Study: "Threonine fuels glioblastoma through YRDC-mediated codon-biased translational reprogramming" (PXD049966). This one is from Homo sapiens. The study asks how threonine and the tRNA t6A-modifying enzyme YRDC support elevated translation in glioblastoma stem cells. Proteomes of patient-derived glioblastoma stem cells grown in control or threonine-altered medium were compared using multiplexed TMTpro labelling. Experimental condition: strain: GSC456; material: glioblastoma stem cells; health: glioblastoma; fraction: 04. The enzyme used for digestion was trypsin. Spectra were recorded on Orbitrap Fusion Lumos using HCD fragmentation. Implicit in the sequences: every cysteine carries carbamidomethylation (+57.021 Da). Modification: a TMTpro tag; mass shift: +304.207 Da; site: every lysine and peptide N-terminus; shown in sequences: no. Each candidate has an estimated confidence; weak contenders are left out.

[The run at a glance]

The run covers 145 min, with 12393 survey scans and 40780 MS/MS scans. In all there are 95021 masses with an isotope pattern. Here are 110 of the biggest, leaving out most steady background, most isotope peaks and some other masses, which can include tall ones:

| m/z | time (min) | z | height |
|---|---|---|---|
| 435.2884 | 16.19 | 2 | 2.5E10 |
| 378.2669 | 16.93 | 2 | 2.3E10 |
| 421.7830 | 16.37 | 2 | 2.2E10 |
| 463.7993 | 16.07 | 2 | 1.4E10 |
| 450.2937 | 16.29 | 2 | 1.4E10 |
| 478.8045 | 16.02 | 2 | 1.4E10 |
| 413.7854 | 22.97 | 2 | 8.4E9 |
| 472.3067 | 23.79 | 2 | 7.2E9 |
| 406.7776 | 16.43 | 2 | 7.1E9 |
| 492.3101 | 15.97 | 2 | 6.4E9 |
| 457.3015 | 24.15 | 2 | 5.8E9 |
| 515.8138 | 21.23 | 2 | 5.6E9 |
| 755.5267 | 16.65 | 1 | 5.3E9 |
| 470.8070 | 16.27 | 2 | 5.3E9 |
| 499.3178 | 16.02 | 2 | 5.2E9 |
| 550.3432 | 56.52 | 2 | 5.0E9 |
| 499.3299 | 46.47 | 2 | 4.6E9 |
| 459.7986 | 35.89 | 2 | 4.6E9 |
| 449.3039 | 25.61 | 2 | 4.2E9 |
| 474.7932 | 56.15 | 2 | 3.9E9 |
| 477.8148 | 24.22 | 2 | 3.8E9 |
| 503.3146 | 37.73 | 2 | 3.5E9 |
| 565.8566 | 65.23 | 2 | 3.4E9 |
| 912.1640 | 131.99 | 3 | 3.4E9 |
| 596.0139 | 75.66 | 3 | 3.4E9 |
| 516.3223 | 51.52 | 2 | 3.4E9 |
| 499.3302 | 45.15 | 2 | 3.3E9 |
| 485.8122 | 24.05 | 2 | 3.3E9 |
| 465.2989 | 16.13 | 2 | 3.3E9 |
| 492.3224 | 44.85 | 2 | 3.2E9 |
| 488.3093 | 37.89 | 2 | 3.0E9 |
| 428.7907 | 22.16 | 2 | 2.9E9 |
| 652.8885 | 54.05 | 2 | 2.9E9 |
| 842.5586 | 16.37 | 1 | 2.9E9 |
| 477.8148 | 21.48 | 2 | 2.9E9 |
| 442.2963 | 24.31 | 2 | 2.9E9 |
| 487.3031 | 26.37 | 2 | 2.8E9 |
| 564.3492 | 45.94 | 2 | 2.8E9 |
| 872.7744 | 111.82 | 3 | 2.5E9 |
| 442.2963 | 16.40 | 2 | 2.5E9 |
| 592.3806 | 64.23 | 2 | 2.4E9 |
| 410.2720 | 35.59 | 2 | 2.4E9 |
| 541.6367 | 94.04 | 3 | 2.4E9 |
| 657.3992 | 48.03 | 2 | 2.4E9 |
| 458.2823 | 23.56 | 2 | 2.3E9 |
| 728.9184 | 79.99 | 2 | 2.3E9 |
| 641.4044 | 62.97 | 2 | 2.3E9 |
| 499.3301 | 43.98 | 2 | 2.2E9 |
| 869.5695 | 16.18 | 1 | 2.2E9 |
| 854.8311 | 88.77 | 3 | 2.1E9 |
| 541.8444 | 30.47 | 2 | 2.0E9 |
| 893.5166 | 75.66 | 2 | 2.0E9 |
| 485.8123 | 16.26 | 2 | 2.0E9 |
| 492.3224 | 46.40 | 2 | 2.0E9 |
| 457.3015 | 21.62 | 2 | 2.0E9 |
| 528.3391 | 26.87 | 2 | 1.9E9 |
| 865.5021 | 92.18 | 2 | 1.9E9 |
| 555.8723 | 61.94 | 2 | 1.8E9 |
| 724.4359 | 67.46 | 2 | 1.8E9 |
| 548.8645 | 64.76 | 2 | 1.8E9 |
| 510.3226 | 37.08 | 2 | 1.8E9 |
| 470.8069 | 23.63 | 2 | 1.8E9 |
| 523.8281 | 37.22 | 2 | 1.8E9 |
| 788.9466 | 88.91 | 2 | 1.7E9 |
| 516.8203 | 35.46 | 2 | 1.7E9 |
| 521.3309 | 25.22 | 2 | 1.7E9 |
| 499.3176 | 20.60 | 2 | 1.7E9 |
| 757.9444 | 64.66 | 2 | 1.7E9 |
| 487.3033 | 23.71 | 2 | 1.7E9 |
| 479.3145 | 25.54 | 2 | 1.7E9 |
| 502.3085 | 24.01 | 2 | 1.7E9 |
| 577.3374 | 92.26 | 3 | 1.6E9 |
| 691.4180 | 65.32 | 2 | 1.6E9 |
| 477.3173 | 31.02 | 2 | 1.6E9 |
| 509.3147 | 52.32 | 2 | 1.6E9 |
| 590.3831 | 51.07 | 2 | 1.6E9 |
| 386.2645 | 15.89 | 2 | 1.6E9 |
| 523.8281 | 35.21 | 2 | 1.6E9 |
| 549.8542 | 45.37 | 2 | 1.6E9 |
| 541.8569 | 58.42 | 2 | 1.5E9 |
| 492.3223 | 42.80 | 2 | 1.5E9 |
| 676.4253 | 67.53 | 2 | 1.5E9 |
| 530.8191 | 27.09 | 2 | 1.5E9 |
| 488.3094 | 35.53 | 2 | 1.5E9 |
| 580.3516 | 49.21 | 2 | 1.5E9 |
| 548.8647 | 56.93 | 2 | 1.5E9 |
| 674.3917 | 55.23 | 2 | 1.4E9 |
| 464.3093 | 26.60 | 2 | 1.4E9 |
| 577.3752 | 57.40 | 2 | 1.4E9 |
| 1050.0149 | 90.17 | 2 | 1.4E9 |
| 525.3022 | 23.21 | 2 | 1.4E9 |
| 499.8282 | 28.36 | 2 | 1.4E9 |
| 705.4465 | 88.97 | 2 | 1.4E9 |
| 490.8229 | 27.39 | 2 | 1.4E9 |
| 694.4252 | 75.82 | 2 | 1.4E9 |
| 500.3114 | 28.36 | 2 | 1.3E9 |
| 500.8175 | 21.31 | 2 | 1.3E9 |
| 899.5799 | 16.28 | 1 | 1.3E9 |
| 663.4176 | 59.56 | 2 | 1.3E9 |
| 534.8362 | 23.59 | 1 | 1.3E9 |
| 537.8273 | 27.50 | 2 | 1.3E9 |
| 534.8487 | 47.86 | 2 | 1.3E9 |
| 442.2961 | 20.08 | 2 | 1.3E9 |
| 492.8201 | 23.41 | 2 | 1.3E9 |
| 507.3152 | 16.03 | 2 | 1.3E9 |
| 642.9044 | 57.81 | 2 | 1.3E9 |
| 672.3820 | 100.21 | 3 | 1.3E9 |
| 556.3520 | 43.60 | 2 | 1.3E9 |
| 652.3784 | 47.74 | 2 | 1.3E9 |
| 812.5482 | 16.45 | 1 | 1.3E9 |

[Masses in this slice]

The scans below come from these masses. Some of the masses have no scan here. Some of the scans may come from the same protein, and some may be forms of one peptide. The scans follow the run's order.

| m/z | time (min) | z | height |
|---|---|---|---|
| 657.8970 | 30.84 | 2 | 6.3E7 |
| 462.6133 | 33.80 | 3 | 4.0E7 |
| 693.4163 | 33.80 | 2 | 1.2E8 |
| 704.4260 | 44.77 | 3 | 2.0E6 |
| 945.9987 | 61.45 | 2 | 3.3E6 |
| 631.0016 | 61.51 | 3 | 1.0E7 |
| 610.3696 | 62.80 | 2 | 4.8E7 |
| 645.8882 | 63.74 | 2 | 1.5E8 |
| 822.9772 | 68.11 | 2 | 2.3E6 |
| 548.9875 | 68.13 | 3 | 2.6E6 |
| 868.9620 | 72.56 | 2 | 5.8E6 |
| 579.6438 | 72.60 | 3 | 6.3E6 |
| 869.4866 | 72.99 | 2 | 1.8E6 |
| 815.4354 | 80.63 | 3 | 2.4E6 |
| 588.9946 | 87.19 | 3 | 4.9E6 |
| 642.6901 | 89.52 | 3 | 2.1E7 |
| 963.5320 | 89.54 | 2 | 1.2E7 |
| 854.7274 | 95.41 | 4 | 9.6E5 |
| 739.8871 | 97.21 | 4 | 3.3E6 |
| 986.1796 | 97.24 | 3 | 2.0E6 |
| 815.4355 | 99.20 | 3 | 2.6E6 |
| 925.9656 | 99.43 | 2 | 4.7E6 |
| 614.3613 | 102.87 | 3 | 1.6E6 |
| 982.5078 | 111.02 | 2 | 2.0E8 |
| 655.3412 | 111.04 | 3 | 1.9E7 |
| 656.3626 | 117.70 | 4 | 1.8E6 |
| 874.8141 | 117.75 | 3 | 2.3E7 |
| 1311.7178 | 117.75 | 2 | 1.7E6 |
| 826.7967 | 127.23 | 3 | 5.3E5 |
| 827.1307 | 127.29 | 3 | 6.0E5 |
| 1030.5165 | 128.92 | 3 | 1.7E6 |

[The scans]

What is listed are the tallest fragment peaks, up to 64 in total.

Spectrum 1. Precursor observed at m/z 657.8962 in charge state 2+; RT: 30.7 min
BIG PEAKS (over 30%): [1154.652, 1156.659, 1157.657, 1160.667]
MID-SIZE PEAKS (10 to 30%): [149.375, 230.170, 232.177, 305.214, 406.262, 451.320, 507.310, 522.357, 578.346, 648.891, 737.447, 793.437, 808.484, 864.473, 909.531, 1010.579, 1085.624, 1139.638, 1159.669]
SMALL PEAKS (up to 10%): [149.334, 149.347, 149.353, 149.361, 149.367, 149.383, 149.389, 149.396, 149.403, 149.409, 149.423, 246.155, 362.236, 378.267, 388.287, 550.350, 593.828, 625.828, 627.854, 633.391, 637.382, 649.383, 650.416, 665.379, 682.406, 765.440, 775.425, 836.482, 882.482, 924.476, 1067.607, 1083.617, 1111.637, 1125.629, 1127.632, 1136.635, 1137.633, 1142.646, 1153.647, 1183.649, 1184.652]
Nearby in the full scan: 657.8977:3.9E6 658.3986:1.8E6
Proposed sequence: TTASQAK
Estimated probability: 99%
Annotation:
mz,ion
451.320,y1+ +K
522.357,y2+ +A
650.416,y3+ +Q
737.447,y4+ +S
808.484,y5+ +A
909.531,y6+ +T
406.262,b1+ +T
507.310,b2+ +T
578.346,b3+ +A
665.379,b4+ +S
793.437,b5+ +Q
864.473,b6+ +A
633.391,y3-NH3+
775.425,b5-H2O+
378.267,a1+
550.350,a3+
637.382,a4+
765.440,a5+
836.482,a6+
648.891,p-H2O++
649.383,p-NH3++
305.214,intact tag

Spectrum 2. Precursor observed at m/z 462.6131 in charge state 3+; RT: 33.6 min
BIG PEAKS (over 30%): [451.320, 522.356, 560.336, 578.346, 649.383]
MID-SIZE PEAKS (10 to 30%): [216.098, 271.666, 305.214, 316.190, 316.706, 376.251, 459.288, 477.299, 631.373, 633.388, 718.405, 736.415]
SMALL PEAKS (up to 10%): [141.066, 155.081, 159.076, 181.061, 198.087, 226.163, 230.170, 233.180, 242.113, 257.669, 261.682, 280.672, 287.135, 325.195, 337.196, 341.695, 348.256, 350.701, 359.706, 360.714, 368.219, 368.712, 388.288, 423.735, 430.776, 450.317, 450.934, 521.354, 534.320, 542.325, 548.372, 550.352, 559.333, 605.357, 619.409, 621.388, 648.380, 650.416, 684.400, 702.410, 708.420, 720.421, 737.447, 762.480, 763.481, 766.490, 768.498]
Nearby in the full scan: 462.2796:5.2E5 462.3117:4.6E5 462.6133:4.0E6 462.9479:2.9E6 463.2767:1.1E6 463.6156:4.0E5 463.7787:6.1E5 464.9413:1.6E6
Compared with scan 1, this peptide measures about 71.04 Da heavier. The peaks in common include scan 1's y1+, y2+, y3+ and y4+. Shifted by that mass: scan 1's b1+ to 477.299 (b2+ here), b2+ to 578.346 (b3+ here), b3+ to 649.383 (b4+ here), b4+ to 736.415 (b5+ here).
Proposed sequence: ATTASQAK
Estimated probability: 99%
Annotation:
mz,ion
451.320,y1+ +K
226.163,y1++
522.356,y2+ +A
261.682,y2++
650.416,y3+ +Q
737.447,y4+ +S
376.251,b1+ +A
477.299,b2+ +T
578.346,b3+ +T
649.383,b4+ +A
736.415,b5+ +S
633.388,y3-NH3+
720.421,y4-NH3+
360.714,y4-NH3++
459.288,b2-H2O+
560.336,b3-H2O+
631.373,b4-H2O+
718.405,b5-H2O+
348.256,a1+
550.352,a3+
621.388,a4+
708.420,a5+
141.066,int(AS-H2O)
159.076,int(AS)
198.087,int(SQ-H2O)
216.098,int(SQ)
287.135,int(ASQ)
305.214,intact tag

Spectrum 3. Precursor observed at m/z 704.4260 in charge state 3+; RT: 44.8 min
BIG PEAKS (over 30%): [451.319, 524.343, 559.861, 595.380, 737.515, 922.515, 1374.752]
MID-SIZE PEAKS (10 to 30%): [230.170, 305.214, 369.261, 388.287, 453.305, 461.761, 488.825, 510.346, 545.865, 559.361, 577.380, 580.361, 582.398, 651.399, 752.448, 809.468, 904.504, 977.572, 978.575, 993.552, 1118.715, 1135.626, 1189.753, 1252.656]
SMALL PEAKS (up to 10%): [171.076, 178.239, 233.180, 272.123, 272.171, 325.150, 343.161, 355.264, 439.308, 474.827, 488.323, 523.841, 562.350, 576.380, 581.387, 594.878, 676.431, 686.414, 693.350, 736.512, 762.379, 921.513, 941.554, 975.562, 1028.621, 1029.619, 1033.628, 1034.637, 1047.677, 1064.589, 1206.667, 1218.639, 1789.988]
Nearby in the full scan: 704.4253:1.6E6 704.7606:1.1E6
Proposed sequence: KPAAAAAP(ox)GTAEK
Estimated probability: 90%
Annotation:
mz,ion
451.319,y1+ +K
580.361,y2+ +E
651.399,y3+ +A
752.448,y4+ +T
809.468,y5+ +G
922.515,y6+ +P(ox)
461.761,y6++
993.552,y7+ +A
1064.589,y8+ +A
1135.626,y9+ +A
1206.667,y10+ +A
1374.752,y12+ +PA
737.515,b1+ +K
369.261,b1++
453.305,b3++ +PA
488.825,b4++ +A
1047.677,b5+ +A
524.343,b5++
1118.715,b6+ +A
559.861,b6++
1189.753,b7+ +A
595.380,b7++
562.350,y2-H2O+
904.504,y6-H2O+
171.076,int(P(ox)G)
272.123,int(P(ox)GT)
343.161,int(AP(ox)GT)
305.214,intact tag

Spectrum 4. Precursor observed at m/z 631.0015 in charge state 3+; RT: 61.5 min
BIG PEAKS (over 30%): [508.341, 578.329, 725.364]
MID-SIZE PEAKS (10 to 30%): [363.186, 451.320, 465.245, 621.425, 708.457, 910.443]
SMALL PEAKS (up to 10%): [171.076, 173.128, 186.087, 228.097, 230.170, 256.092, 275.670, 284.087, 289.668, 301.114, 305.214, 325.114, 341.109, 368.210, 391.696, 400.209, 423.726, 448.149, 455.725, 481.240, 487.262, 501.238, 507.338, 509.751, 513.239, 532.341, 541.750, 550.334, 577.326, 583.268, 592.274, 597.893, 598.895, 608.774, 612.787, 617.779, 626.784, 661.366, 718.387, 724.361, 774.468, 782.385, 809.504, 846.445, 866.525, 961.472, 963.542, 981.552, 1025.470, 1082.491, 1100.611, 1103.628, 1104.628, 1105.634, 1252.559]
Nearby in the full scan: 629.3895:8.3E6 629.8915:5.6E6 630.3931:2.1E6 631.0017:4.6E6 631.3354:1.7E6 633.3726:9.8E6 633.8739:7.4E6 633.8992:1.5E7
Proposed sequence: CIM(ox)GQDGTSLGK
Estimated probability: 99%
Annotation:
mz,ion
451.320,y1+ +K
508.341,y2+ +G
621.425,y3+ +L
708.457,y4+ +S
809.504,y5+ +T
866.525,y6+ +G
981.552,y7+ +D
465.245,b1+ +C
578.329,b2+ +I
725.364,b3+ +M(ox)
782.385,b4+ +G
910.443,b5+ +Q
1025.470,b6+ +D
1082.491,b7+ +G
963.542,y7-H2O+
661.366,b3-CH4SO+
718.387,b4-CH4SO+
846.445,b5-CH4SO+
961.472,b6-CH4SO+
1252.559,b9-H2O+
550.334,a2+
186.087,int(GQ)
301.114,int(GQD)
448.149,int(M(ox)GQD)
305.214,intact tag

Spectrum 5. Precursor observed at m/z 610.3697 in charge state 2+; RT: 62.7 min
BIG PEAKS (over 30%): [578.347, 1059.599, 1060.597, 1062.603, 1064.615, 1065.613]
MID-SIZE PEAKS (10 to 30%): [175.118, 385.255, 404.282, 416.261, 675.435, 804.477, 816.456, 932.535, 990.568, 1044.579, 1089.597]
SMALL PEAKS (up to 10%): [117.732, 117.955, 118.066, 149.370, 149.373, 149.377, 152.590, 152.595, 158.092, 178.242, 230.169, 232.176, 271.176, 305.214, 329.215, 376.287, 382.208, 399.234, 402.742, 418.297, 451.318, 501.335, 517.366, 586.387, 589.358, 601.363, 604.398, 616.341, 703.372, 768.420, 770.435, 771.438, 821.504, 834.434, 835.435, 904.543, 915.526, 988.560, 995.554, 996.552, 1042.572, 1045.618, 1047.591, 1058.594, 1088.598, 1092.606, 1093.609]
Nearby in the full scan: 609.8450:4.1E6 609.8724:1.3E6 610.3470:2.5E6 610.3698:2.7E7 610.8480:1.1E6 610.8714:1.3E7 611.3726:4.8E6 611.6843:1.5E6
Proposed sequence: VLSAEQLR
Estimated probability: 95%
Annotation:
mz,ion
175.118,y1+ +R
416.261,y3+ +QL
616.341,y5+ +AE
703.372,y6+ +S
816.456,y7+ +L
404.282,b1+ +V
517.366,b2+ +L
604.398,b3+ +S
675.435,b4+ +A
804.477,b5+ +E
932.535,b6+ +Q
1045.618,b7+ +L
158.092,y1-NH3+
271.176,y2-NH3+
399.234,y3-NH3+
586.387,b3-H2O+
376.287,a1+
904.543,a6+
601.363,p-H2O++
305.214,intact tag

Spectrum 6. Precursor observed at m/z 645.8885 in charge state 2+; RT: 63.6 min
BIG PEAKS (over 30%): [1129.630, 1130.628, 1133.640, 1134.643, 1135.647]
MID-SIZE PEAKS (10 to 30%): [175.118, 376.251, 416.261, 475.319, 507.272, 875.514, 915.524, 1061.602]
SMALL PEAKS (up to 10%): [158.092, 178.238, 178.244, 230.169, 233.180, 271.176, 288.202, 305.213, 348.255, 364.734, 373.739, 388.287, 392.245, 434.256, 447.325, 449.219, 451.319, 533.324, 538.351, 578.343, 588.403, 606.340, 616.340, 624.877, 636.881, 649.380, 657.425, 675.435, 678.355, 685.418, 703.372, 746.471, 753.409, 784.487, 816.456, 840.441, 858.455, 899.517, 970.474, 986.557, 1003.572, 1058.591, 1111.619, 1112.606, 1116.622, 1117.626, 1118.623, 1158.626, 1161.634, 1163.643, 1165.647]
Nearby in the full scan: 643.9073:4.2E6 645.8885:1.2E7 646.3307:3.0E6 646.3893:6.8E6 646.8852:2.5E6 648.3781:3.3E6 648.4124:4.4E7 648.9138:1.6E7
Compared with scan 5, this peptide measures about 71.04 Da heavier. Shared peaks include that scan's y1+, y3+, y5+, y6+ and y7+. Shifted by that mass: scan 5's b1+ to 475.319 (b2+ here), b2+ to 588.403 (b3+ here), b3+ to 675.435 (b4+ here), b4+ to 746.471 (b5+ here), b5+ to 875.514 (b6+ here).
Proposed sequence: AVLSAEQLR
Estimated probability: 99%
Annotation:
mz,ion
175.118,y1+ +R
288.202,y2+ +L
416.261,y3+ +Q
616.340,y5+ +AE
703.372,y6+ +S
816.456,y7+ +L
915.524,y8+ +V
376.251,b1+ +A
475.319,b2+ +V
588.403,b3+ +L
675.435,b4+ +S
746.471,b5+ +A
875.514,b6+ +E
1003.572,b7+ +Q
158.092,y1-NH3+
271.176,y2-NH3+
657.425,b4-H2O+
348.255,a1+
447.325,a2+
636.881,p-H2O++
305.213,intact tag

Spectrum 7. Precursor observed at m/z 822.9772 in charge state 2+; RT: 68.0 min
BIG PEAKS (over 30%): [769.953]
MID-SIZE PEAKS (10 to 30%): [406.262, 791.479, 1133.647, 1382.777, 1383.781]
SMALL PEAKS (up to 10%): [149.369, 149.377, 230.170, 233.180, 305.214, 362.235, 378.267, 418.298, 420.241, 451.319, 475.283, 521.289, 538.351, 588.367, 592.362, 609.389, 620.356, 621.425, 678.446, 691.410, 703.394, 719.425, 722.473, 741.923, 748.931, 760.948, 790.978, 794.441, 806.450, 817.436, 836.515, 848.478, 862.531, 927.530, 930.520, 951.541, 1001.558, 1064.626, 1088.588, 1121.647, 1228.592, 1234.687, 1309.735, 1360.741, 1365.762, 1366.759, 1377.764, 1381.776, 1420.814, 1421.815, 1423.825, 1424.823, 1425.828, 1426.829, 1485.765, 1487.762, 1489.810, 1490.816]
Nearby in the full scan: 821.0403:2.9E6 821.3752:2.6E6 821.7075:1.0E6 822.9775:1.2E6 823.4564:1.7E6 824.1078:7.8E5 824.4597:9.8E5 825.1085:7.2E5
Proposed sequence: DTVVGTM(ox)GLK
Estimated probability: 90%
Annotation:
mz,ion
451.319,y1+ +K
621.425,y3+ +GL
420.241,b1+ +D
521.289,b2+ +T
620.356,b3+ +V
719.425,b4+ +V
862.531,y6-CH4SO+
592.362,a3+
790.978,p-CH4SO++
305.214,intact tag

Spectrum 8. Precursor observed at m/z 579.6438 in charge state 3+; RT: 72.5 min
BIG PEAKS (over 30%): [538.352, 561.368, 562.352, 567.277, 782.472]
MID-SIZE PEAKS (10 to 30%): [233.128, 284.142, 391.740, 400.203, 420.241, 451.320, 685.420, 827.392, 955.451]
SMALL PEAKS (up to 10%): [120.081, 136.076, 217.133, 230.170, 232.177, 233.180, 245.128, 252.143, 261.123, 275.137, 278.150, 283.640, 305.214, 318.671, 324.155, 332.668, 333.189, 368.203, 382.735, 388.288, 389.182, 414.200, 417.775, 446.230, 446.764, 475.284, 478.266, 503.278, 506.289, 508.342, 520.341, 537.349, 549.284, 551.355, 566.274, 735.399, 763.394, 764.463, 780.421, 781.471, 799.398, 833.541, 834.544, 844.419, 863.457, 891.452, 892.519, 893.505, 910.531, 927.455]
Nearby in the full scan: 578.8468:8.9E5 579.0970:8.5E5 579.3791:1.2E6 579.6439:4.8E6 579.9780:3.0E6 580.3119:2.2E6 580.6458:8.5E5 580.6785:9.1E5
Proposed sequence: DM(ox)PYQPFSK
Estimated probability: 99%
Annotation:
mz,ion
451.320,y1+ +K
538.352,y2+ +S
685.420,y3+ +F
782.472,y4+ +P
391.740,y4++
910.531,y5+ +Q
420.241,b1+ +D
567.277,b2+ +M(ox)
827.392,b4+ +PY
955.451,b5+ +Q
520.341,y2-H2O+
764.463,y4-H2O+
382.735,y4-H2O++
892.519,y5-H2O+
893.505,y5-NH3+
446.764,y5-H2O++
503.278,b2-CH4SO+
763.394,b4-CH4SO+
891.452,b5-CH4SO+
799.398,a4+
927.455,a5+
217.133,int(PF-CO)
233.128,int(PY-CO)
245.128,int(PF)
261.123,int(PY)
389.182,int(PYQ)
120.081,immonium F
136.076,immonium Y
305.214,intact tag

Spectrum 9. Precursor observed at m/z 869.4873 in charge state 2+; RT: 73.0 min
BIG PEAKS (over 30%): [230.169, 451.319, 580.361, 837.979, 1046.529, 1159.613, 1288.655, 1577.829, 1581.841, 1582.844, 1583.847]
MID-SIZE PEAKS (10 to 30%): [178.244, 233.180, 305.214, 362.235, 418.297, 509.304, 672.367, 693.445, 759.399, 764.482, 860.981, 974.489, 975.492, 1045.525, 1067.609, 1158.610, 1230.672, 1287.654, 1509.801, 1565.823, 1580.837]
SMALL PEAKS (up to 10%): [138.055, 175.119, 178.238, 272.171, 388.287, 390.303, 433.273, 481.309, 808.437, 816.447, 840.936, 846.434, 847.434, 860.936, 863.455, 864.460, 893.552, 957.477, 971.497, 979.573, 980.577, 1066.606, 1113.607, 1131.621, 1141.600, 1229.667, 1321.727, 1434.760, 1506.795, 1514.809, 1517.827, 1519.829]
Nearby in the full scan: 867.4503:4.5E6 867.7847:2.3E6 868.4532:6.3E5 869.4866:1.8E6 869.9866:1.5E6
Proposed sequence: GFYSSQAIEK
Estimated probability: 99%
Annotation:
mz,ion
451.319,y1+ +K
580.361,y2+ +E
693.445,y3+ +I
764.482,y4+ +A
979.573,y6+ +SQ
1066.606,y7+ +S
1229.667,y8+ +Y
362.235,b1+ +G
509.304,b2+ +F
672.367,b3+ +Y
759.399,b4+ +S
846.434,b5+ +S
974.489,b6+ +Q
1045.525,b7+ +A
1158.610,b8+ +I
1287.654,b9+ +E
481.309,a2+
305.214,intact tag
847.434,b5+ M+1
975.492,b6+ M+1
980.577,y6+ M+1

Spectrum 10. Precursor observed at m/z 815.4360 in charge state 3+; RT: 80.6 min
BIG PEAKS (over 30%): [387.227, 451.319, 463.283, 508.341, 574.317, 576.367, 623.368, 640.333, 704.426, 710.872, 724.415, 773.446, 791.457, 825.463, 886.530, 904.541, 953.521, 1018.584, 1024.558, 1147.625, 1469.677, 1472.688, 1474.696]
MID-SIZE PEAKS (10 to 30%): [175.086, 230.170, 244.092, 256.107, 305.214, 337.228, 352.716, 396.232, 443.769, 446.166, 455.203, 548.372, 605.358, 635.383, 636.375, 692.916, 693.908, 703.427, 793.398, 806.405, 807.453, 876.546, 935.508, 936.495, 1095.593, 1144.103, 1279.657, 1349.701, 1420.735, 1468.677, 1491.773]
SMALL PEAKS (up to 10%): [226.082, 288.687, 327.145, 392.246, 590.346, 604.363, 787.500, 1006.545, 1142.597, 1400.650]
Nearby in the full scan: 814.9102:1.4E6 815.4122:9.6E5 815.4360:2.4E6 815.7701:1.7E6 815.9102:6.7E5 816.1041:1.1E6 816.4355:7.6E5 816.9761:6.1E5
Proposed sequence: SALQSINEW(ox)AAQTTDGK
Estimated probability: 90%
Annotation:
mz,ion
451.319,y1+ +K
508.341,y2+ +G
623.368,y3+ +D
724.415,y4+ +T
825.463,y5+ +T
953.521,y6+ +Q
1024.558,y7+ +A
1095.593,y8+ +A
392.246,b1+ +S
463.283,b2+ +A
576.367,b3+ +L
704.426,b4+ +Q
791.457,b5+ +S
904.541,b6+ +I
1018.584,b7+ +N
1147.625,b8+ +E
1349.701,b9+ +W(ox)
1420.735,b10+ +A
1491.773,b11+ +A
605.358,y3-H2O+
807.453,y5-H2O+
935.508,y6-H2O+
936.495,y6-NH3+
1006.545,y7-H2O+
1279.657,y9-H2O+
640.333,y9-H2O++
773.446,b5-H2O+
886.530,b6-H2O+
548.372,a3+
876.546,a6+
226.082,int(NE-H2O)
244.092,int(NE)
446.166,int(NEW(ox))
305.214,intact tag

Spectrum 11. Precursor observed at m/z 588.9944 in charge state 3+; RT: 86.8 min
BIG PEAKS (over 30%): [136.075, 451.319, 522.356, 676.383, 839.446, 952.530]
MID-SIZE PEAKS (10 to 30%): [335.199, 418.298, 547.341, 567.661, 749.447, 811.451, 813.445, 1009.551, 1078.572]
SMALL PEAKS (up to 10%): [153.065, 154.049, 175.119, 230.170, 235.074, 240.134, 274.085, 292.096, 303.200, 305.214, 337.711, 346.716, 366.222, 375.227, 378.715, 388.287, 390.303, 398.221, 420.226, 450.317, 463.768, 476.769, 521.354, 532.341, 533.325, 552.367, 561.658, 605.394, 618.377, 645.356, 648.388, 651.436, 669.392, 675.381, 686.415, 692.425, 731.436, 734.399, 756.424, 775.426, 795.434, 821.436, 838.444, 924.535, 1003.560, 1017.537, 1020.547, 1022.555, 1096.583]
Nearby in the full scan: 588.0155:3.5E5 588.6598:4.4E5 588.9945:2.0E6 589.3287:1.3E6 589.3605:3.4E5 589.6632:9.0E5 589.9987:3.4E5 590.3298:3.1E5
Proposed sequence: LEEYLGSM(ox)AK
Estimated probability: 99%
Annotation:
mz,ion
451.319,y1+ +K
522.356,y2+ +A
669.392,y3+ +M(ox)
335.199,y3++
756.424,y4+ +S
378.715,y4++
813.445,y5+ +G
463.768,y6++ +L
418.298,b1+ +L
547.341,b2+ +E
676.383,b3+ +E
839.446,b4+ +Y
952.530,b5+ +L
1009.551,b6+ +G
1096.583,b7+ +S
605.394,y3-CH4SO+
303.200,y3-CH4SO++
692.425,y4-CH4SO+
346.716,y4-CH4SO++
749.447,y5-CH4SO+
795.434,y5-H2O+
398.221,y5-H2O++
821.436,b4-H2O+
1078.572,b7-H2O+
390.303,a1+
648.388,a3+
811.451,a4+
924.535,a5+
567.661,p-CH4SO+++
235.074,int(SM(ox))
274.085,int(GSM(ox)-H2O)
292.096,int(GSM(ox))
136.075,immonium Y
305.214,intact tag

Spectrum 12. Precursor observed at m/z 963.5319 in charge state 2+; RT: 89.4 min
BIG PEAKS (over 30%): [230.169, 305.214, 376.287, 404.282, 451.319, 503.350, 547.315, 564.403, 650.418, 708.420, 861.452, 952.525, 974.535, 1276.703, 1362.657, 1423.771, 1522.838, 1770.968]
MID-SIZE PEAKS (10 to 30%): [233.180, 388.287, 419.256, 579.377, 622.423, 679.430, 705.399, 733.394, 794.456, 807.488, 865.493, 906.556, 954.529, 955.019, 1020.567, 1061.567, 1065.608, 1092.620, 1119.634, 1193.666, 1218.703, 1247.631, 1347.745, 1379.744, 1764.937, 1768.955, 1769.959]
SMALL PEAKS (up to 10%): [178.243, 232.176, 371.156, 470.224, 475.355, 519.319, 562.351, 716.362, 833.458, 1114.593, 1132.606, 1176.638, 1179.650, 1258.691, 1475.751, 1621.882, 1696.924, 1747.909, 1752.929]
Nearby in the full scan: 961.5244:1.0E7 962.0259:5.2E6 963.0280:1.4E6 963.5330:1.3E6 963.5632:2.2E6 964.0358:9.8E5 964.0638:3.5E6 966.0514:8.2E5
Proposed sequence: NQWQLSADDLK
Estimated probability: 99%
Annotation:
mz,ion
451.319,y1+ +K
564.403,y2+ +L
679.430,y3+ +D
794.456,y4+ +D
865.493,y5+ +A
952.525,y6+ +S
1065.608,y7+ +L
1193.666,y8+ +Q
1379.744,y9+ +W
419.256,b1+ +N
547.315,b2+ +Q
733.394,b3+ +W
861.452,b4+ +Q
974.535,b5+ +L
1061.567,b6+ +S
1132.606,b7+ +A
1247.631,b8+ +D
1362.657,b9+ +D
1475.751,b10+ +L
1176.638,y8-NH3+
716.362,b3-NH3+
1114.593,b7-H2O+
519.319,a2+
705.399,a3+
833.458,a4+
954.529,p-H2O++
955.019,p-NH3++
305.214,intact tag
Probable second peptide in the scan: VVFPSGEVVEQK [z=2] - b2+ 503.350, y2+ 579.377, b3+ 650.418, y3+ 708.420, y4+ 807.488, y5+ 906.556, b7+ 1020.567, y7+ 1092.620, b8+ 1119.634, y8+ 1179.650, b9+ 1218.703, y9+ 1276.703, b10+ 1347.745, y10+ 1423.771, y11+ 1522.838

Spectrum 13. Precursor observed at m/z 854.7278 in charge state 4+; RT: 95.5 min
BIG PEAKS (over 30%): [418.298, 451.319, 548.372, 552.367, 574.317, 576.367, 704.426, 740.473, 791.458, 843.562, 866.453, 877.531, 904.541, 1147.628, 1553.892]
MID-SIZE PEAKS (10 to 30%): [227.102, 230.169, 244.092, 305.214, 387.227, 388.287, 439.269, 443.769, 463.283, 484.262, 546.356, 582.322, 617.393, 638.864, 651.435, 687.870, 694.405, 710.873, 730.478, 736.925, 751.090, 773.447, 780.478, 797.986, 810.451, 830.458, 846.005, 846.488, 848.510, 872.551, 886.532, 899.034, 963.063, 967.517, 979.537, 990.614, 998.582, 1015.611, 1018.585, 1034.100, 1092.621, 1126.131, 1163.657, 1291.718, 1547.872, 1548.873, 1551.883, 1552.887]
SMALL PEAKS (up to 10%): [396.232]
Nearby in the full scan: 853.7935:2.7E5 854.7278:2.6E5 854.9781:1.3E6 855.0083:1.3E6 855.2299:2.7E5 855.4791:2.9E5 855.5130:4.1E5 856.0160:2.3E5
Relative to scan 10, the neutral mass is about 971.60 Da heavier. Recurring here: that scan's b2+, b3+, b4+, b5+, b6+, b7+, b8+ and y1+.
Proposed sequence: SALQSINEW(ox)AAQTTDGKLPEVTK
Estimated probability: 90%
Annotation:
mz,ion
451.319,y1+ +K
552.367,y2+ +T
651.435,y3+ +V
780.478,y4+ +E
877.531,y5+ +P
439.269,y5++
990.614,y6+ +L
740.473,y8++ +GK
797.986,y9++ +D
848.510,y10++ +T
899.034,y11++ +T
963.063,y12++ +Q
998.582,y13++ +A
1034.100,y14++ +A
463.283,b2+ +SA
576.367,b3+ +L
704.426,b4+ +Q
791.458,b5+ +S
904.541,b6+ +I
1018.585,b7+ +N
1147.628,b8+ +E
1126.131,y15-H2O++
773.447,b5-H2O+
886.532,b6-H2O+
548.372,a3+
227.102,int(PE)
244.092,int(NE)
305.214,intact tag

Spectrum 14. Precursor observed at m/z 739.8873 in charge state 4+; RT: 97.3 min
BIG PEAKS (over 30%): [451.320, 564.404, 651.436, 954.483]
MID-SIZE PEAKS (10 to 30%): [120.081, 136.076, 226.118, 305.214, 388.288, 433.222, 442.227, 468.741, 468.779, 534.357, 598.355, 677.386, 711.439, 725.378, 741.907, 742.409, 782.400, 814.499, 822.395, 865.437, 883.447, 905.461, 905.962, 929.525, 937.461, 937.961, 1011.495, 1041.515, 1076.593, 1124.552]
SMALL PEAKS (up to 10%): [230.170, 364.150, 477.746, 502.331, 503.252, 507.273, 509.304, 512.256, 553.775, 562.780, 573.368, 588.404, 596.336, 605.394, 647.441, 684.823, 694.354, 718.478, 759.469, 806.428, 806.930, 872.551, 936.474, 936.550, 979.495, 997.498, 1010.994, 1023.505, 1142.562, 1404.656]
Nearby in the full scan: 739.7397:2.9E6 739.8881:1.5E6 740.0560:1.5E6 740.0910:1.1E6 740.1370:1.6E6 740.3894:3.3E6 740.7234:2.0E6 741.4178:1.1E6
Proposed sequence: SDWEVKEEM(ox)DFPQLM(ox)K
Estimated probability: 99%
Annotation:
mz,ion
451.320,y1+ +K
598.355,y2+ +M(ox)
711.439,y3+ +L
936.550,y5+ +PQ
468.779,y5++
507.273,b2+ +SD
822.395,b4+ +WE
677.386,b6++ +VK
741.907,b7++ +E
806.428,b8++ +E
937.461,b10++ +M(ox)D
1010.994,b11++ +F
534.357,y2-CH4SO+
647.441,y3-CH4SO+
872.551,y5-CH4SO+
120.081,immonium F
305.214,intact tag
742.409,b7++ M+1
806.930,b8++ M+1
937.961,b10++ M+1
1011.495,b11++ M+1

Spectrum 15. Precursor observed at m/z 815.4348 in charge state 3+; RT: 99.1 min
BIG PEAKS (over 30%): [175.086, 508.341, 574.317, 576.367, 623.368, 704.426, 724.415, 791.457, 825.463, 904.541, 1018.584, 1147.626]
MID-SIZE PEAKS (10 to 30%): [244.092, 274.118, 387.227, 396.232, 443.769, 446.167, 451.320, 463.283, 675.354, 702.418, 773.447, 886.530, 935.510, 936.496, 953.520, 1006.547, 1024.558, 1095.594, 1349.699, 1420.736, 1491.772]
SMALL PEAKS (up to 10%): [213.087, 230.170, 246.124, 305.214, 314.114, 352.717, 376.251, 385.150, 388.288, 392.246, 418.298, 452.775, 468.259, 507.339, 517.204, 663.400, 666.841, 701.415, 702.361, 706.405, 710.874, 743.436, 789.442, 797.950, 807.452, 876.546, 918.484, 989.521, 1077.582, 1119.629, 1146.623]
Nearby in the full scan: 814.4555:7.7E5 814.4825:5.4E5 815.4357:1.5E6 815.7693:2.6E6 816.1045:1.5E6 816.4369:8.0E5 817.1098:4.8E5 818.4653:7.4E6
The same precursor as scan 10, but 18 min later. The peaks in common include scan 10's y1+, y2+, y3+, y4+, y5+, y6+, y7+ and y8+.
Proposed sequence: SALQSINEW(ox)AAQTTDGK
Estimated probability: 90%
Annotation:
mz,ion
451.320,y1+ +K
508.341,y2+ +G
623.368,y3+ +D
724.415,y4+ +T
825.463,y5+ +T
953.520,y6+ +Q
1024.558,y7+ +A
1095.594,y8+ +A
392.246,b1+ +S
463.283,b2+ +A
576.367,b3+ +L
704.426,b4+ +Q
791.457,b5+ +S
904.541,b6+ +I
1018.584,b7+ +N
1147.626,b8+ +E
1349.699,b9+ +W(ox)
1420.736,b10+ +A
1491.772,b11+ +A
706.405,y4-H2O+
807.452,y5-H2O+
935.510,y6-H2O+
936.496,y6-NH3+
468.259,y6-H2O++
1006.547,y7-H2O+
1077.582,y8-H2O+
773.447,b5-H2O+
886.530,b6-H2O+
876.546,a6+
1119.629,a8+
244.092,int(NE)
246.124,int(W(ox)A-CO)
274.118,int(W(ox)A)
446.167,int(NEW(ox))
517.204,int(NEW(ox)A)
305.214,intact tag

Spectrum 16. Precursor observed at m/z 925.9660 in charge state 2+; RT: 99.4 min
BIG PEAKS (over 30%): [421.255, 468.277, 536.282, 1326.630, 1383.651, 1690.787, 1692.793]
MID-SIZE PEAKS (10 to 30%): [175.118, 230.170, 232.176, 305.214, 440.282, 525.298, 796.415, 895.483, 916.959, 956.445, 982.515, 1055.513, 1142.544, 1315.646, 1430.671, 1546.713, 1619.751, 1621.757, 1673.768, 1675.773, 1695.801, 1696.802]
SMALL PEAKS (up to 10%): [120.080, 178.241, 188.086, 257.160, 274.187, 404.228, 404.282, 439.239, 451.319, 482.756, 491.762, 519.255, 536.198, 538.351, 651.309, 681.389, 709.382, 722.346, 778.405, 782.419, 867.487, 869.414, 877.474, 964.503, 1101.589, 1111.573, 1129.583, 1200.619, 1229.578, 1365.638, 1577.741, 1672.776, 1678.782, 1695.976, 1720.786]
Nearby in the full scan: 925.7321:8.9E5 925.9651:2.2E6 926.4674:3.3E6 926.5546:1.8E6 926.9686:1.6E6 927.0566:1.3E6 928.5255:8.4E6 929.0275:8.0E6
Proposed sequence: YGPSSVSFADDFVR
Estimated probability: 99%
Annotation:
mz,ion
175.118,y1+ +R
274.187,y2+ +V
421.255,y3+ +F
536.282,y4+ +D
651.309,y5+ +D
722.346,y6+ +A
869.414,y7+ +F
956.445,y8+ +S
1055.513,y9+ +V
1142.544,y10+ +S
1229.578,y11+ +S
1326.630,y12+ +P
1383.651,y13+ +G
468.277,b1+ +Y
525.298,b2+ +G
709.382,b4+ +PS
796.415,b5+ +S
895.483,b6+ +V
982.515,b7+ +S
1129.583,b8+ +F
1200.619,b9+ +A
1315.646,b10+ +D
1430.671,b11+ +D
1577.741,b12+ +F
257.160,y2-NH3+
404.228,y3-NH3+
519.255,y4-NH3+
1365.638,y13-H2O+
778.405,b5-H2O+
877.474,b6-H2O+
964.503,b7-H2O+
1111.573,b8-H2O+
440.282,a1+
681.389,a4+
867.487,a6+
1101.589,a8+
916.959,p-H2O++
120.080,immonium F
305.214,intact tag

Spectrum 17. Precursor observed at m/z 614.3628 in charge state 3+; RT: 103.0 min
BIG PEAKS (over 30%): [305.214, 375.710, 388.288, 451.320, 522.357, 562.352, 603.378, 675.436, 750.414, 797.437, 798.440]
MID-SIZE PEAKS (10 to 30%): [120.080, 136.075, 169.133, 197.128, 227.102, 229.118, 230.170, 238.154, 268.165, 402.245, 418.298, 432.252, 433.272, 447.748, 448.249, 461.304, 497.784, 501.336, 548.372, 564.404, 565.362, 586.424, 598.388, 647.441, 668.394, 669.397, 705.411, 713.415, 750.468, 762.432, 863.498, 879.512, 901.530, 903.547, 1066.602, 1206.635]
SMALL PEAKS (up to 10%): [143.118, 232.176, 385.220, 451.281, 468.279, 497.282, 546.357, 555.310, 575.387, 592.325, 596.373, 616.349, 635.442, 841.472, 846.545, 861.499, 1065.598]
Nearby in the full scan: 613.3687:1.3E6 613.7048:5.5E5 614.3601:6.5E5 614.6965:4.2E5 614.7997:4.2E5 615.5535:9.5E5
Proposed sequence: LGQM(ox)LVEDIAK
Estimated probability: 99%
Annotation:
mz,ion
451.320,y1+ +K
522.357,y2+ +A
635.442,y3+ +I
750.468,y4+ +D
879.512,y5+ +E
418.298,b1+ +L
603.378,b3+ +GQ
750.414,b4+ +M(ox)
863.498,b5+ +L
1206.635,b8+ +VED
861.499,y5-H2O+
575.387,a3+
305.214,intact tag

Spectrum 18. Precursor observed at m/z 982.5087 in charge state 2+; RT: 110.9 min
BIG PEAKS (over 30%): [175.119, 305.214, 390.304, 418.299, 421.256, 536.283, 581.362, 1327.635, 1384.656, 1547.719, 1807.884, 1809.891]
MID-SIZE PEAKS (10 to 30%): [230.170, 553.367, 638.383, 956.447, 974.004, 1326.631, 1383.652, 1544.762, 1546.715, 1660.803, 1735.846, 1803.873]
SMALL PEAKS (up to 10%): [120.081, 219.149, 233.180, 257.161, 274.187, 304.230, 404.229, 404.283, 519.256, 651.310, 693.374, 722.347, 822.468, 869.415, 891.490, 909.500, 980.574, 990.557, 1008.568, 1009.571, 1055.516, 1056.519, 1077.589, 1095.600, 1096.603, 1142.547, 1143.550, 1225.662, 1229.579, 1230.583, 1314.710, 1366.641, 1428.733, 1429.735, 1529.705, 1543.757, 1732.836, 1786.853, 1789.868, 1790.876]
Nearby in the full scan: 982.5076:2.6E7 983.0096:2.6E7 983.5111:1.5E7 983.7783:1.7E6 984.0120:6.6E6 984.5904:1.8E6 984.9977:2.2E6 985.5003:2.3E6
Relative to scan 16, the neutral mass is about 113.09 Da heavier. The peaks in common include scan 16's y6+, y7+, y8+, y9+, y10+, y11+, y12+ and y13+. Shifted by that mass: that scan's b1+ to 581.362 (b2+ here), b2+ to 638.383 (b3+ here), b4+ to 822.468 (b5+ here), b5+ to 909.500 (b6+ here), b6+ to 1008.568 (b7+ here).
Proposed sequence: LYGPSSVSFADDFVR
Estimated probability: 99%
Annotation:
mz,ion
175.119,y1+ +R
274.187,y2+ +V
421.256,y3+ +F
536.283,y4+ +D
651.310,y5+ +D
722.347,y6+ +A
869.415,y7+ +F
956.447,y8+ +S
1055.516,y9+ +V
1142.547,y10+ +S
1229.579,y11+ +S
1326.631,y12+ +P
1383.652,y13+ +G
1546.715,y14+ +Y
418.299,b1+ +L
581.362,b2+ +Y
638.383,b3+ +G
822.468,b5+ +PS
909.500,b6+ +S
1008.568,b7+ +V
1095.600,b8+ +S
1428.733,b11+ +FAD
1543.757,b12+ +D
257.161,y2-NH3+
404.229,y3-NH3+
519.256,y4-NH3+
891.490,b6-H2O+
990.557,b7-H2O+
1077.589,b8-H2O+
390.304,a1+
553.367,a2+
980.574,a7+
120.081,immonium F
305.214,intact tag
1009.571,b7+ M+1
1096.603,b8+ M+1
1143.550,y10+ M+1

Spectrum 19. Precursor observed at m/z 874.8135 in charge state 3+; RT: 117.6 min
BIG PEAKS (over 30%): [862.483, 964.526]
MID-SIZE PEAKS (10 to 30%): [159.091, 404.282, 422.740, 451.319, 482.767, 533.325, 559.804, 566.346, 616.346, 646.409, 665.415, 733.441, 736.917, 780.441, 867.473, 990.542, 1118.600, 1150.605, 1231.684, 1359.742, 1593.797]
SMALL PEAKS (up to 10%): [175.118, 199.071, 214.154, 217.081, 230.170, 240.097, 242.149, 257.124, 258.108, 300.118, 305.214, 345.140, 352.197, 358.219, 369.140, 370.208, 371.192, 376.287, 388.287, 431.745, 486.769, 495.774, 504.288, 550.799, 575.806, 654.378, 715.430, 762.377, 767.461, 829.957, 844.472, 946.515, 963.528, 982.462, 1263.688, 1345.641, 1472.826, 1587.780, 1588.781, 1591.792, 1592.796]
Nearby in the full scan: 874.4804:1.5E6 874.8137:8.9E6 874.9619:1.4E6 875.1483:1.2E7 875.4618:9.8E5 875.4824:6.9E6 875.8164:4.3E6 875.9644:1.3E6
Proposed sequence: VELSEQQLQLWPSDVDK
Estimated probability: 99%
Annotation:
mz,ion
451.319,y1+ +K
566.346,y2+ +D
665.415,y3+ +V
780.441,y4+ +D
867.473,y5+ +S
964.526,y6+ +P
482.767,y6++
1150.605,y7+ +W
575.806,y7++
1263.688,y8+ +L
404.282,b1+ +V
533.325,b2+ +E
646.409,b3+ +L
733.441,b4+ +S
862.483,b5+ +E
990.542,b6+ +Q
1118.600,b7+ +Q
1231.684,b8+ +L
1359.742,b9+ +Q
1472.826,b10+ +L
946.515,y6-H2O+
715.430,b4-H2O+
844.472,b5-H2O+
376.287,a1+
199.071,int(SE-H2O)
214.154,int(QL-CO)
217.081,int(SE)
240.097,int(EQ-H2O)
242.149,int(QL)
257.124,int(QQ)
258.108,int(EQ)
300.118,int(PSD)
345.140,int(SEQ)
370.208,int(QQL)
159.091,immonium W
305.214,intact tag

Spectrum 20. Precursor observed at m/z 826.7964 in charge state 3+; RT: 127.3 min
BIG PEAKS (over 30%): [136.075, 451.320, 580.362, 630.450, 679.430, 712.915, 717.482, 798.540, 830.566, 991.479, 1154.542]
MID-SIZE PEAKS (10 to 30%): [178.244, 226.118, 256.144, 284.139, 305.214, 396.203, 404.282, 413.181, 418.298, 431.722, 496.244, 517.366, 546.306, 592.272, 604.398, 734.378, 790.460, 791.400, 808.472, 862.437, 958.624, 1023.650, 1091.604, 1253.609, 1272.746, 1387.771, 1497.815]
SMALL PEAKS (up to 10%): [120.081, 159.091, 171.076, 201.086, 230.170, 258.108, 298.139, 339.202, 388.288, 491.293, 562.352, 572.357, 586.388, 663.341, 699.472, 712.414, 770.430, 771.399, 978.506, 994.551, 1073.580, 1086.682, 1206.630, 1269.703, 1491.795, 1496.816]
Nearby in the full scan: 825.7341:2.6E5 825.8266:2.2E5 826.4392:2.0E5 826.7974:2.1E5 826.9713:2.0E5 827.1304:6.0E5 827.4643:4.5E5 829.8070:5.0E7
Proposed sequence: VISLLQQGEDPWEVEK
Estimated probability: 99%
Annotation:
mz,ion
451.320,y1+ +K
580.362,y2+ +E
679.430,y3+ +V
808.472,y4+ +E
994.551,y5+ +W
1091.604,y6+ +P
546.306,y6++
1206.630,y7+ +D
404.282,b1+ +V
517.366,b2+ +I
604.398,b3+ +S
717.482,b4+ +L
830.566,b5+ +L
958.624,b6+ +Q
1086.682,b7+ +Q
1272.746,b9+ +GE
1387.771,b10+ +D
562.352,y2-H2O+
790.460,y4-H2O+
586.388,b3-H2O+
699.472,b4-H2O+
413.181,int(PWE)
159.091,immonium W
305.214,intact tag

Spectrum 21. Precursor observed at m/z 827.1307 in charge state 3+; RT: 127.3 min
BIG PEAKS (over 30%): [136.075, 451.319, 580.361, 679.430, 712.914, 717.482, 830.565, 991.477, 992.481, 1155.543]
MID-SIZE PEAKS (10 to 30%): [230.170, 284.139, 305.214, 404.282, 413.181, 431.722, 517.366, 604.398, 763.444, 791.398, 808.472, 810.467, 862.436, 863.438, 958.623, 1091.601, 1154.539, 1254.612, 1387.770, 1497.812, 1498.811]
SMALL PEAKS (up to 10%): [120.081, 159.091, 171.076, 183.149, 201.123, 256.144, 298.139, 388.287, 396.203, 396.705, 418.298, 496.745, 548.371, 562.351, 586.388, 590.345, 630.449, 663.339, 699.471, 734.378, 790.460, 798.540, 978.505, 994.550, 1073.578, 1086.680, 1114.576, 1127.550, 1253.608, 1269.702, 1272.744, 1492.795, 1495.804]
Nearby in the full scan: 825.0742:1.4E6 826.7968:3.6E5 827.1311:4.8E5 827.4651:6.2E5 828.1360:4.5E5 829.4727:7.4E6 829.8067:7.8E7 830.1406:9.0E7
Proposed sequence: VISLLQQGEDPWEVEK with an M+1 precursor
Estimated probability: 99%
Annotation:
mz,ion
451.319,y1+ +K
580.361,y2+ +E
679.430,y3+ +V
808.472,y4+ +E
994.550,y5+ +W
1091.601,y6+ +P
404.282,b1+ +V
517.366,b2+ +I
604.398,b3+ +S
717.482,b4+ +L
830.565,b5+ +L
958.623,b6+ +Q
1086.680,b7+ +Q
1272.744,b9+ +GE
1387.770,b10+ +D
562.351,y2-H2O+
790.460,y4-H2O+
586.388,b3-H2O+
699.471,b4-H2O+
413.181,int(PWE)
159.091,immonium W
305.214,intact tag

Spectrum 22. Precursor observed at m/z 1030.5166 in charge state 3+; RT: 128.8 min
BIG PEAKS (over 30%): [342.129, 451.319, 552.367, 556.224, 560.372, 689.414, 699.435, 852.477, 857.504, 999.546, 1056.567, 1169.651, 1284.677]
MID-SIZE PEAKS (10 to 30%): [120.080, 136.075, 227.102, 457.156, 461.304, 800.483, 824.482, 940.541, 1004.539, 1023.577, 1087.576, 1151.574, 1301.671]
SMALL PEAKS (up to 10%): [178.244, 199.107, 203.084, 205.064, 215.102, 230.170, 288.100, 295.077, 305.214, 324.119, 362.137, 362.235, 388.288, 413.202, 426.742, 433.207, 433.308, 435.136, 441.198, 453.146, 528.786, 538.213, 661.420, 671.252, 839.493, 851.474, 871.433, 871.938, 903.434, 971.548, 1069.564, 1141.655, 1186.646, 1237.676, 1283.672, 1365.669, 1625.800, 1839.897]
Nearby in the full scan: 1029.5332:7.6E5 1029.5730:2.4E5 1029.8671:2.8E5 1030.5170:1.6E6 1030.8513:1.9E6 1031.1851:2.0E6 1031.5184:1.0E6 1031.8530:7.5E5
Proposed sequence: GVVEYFGLDPEDVDVM(ox)M(ox)GTFTK
Estimated probability: 99%
Annotation:
mz,ion
451.319,y1+ +K
552.367,y2+ +T
699.435,y3+ +F
800.483,y4+ +T
857.504,y5+ +G
1004.539,y6+ +M(ox)
1151.574,y7+ +M(ox)
1365.669,y9+ +DV
903.434,y13++
362.235,b1+ +G
461.304,b2+ +V
560.372,b3+ +V
689.414,b4+ +E
852.477,b5+ +Y
999.546,b6+ +F
1056.567,b7+ +G
1169.651,b8+ +L
1284.677,b9+ +D
1625.800,b12+ +PED
1839.897,b14+ +VD
839.493,y5-H2O+
940.541,y6-CH4SO+
1087.576,y7-CH4SO+
1186.646,y8-CH4SO+
1301.671,y9-CH4SO+
871.433,y13-CH4SO++
433.308,a2+
661.420,a4+
824.482,a5+
971.548,a6+
1141.655,a8+
199.107,int(PE-CO)
205.064,int(M(ox)G)
215.102,int(DV)
227.102,int(PE)
295.077,int(M(ox)M(ox))
324.119,int(DPE-H2O)
342.129,int(DPE)
362.137,int(DVM(ox))
433.207,int(FGLD)
441.198,int(PEDV)
453.146,int(M(ox)M(ox)GT)
457.156,int(DPED)
556.224,int(PEDVD)
120.080,immonium F
136.075,immonium Y
305.214,intact tag
871.938,y13-CH4SO++ M+1

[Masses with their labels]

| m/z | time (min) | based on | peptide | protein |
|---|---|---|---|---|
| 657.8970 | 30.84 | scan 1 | TTASQAK | SERPINH1 |
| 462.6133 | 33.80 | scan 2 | ATTASQAK | SERPINH1 |
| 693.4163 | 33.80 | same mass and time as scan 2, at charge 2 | ATTASQAK | SERPINH1 |
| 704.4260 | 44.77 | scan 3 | KPAAAAAP(ox)GTAEK | SERPINH1 |
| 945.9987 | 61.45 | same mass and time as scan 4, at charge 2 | CIM(ox)GQDGTSLGK | SPTLC2 |
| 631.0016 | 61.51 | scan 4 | CIM(ox)GQDGTSLGK | SPTLC2 |
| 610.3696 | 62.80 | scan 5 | VLSAEQLR | SERPINH1 (or a close relative) |
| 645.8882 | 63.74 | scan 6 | AVLSAEQLR | SERPINH1 |
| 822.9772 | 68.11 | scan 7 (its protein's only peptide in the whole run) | DTVVGTM(ox)GLK | SIRT6 (rests on one peptide) |
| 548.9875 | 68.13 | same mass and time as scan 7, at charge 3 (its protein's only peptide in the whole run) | DTVVGTM(ox)GLK | SIRT6 (rests on one peptide) |
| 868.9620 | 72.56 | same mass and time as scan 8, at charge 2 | DM(ox)PYQPFSK | EIF3D |
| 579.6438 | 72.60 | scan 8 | DM(ox)PYQPFSK | EIF3D |
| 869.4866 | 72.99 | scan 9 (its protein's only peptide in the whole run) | GFYSSQAIEK | SMCR8 (rests on one peptide) |
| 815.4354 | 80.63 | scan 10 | SALQSINEW(ox)AAQTTDGK | SERPINH1 |
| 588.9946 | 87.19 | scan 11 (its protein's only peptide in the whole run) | LEEYLGSM(ox)AK | EXOC7 (rests on one peptide) |
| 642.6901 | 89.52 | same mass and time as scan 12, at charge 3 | NQWQLSADDLK | CNP |
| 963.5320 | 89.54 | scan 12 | NQWQLSADDLK | CNP |
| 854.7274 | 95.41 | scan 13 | SALQSINEW(ox)AAQTTDGKLPEVTK | SERPINH1 |
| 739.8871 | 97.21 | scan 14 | SDWEVKEEM(ox)DFPQLM(ox)K | EIF3D |
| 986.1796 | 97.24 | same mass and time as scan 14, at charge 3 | SDWEVKEEM(ox)DFPQLM(ox)K | EIF3D |
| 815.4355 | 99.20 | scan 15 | SALQSINEW(ox)AAQTTDGK | SERPINH1 |
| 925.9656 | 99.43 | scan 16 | YGPSSVSFADDFVR | SERPINH1 |
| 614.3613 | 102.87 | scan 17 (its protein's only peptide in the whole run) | LGQM(ox)LVEDIAK | GGT5 (rests on one peptide) |
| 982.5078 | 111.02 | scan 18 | LYGPSSVSFADDFVR | SERPINH1 |
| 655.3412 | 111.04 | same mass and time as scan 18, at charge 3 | LYGPSSVSFADDFVR | SERPINH1 |
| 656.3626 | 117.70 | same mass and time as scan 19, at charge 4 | VELSEQQLQLWPSDVDK | CNP |
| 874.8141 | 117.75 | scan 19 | VELSEQQLQLWPSDVDK | CNP |
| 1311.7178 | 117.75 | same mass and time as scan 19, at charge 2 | VELSEQQLQLWPSDVDK | CNP |
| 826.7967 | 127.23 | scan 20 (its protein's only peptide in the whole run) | VISLLQQGEDPWEVEK | ZNF354A (or a close relative) (rests on one peptide) |
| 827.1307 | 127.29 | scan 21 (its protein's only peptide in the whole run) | VISLLQQGEDPWEVEK with an M+1 precursor | ZNF354A (or a close relative) (rests on one peptide) |
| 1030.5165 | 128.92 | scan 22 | GVVEYFGLDPEDVDVM(ox)M(ox)GTFTK | SPTLC2 |

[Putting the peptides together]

- Scans 1, 2, 3, 5, 6, 10, 13, 15, 16 and 18: 9 peptides of Serpin H1 (SERPINH1, P50454). These scans cover residues 23-35, 87-103, 134-148 and 168-190 of its 418 residues. 1 of the peptides could also come from a close relative.
- Scans 4 and 22: 2 peptides of Serine palmitoyltransferase 2 (SPTLC2, O15270). These scans cover residues 358-379 and 425-436 of its 562 residues.
- Scans 8 and 14: 2 peptides of Eukaryotic translation initiation factor 3 subunit D (EIF3D, O15371). These scans cover residues 27-35 and 166-181 of its 548 residues.
- Scans 12 and 19: 2 peptides of 2',3'-cyclic-nucleotide 3'-phosphodiesterase (CNP, P09543). These scans cover residues 165-175 and 300-316 of its 421 residues.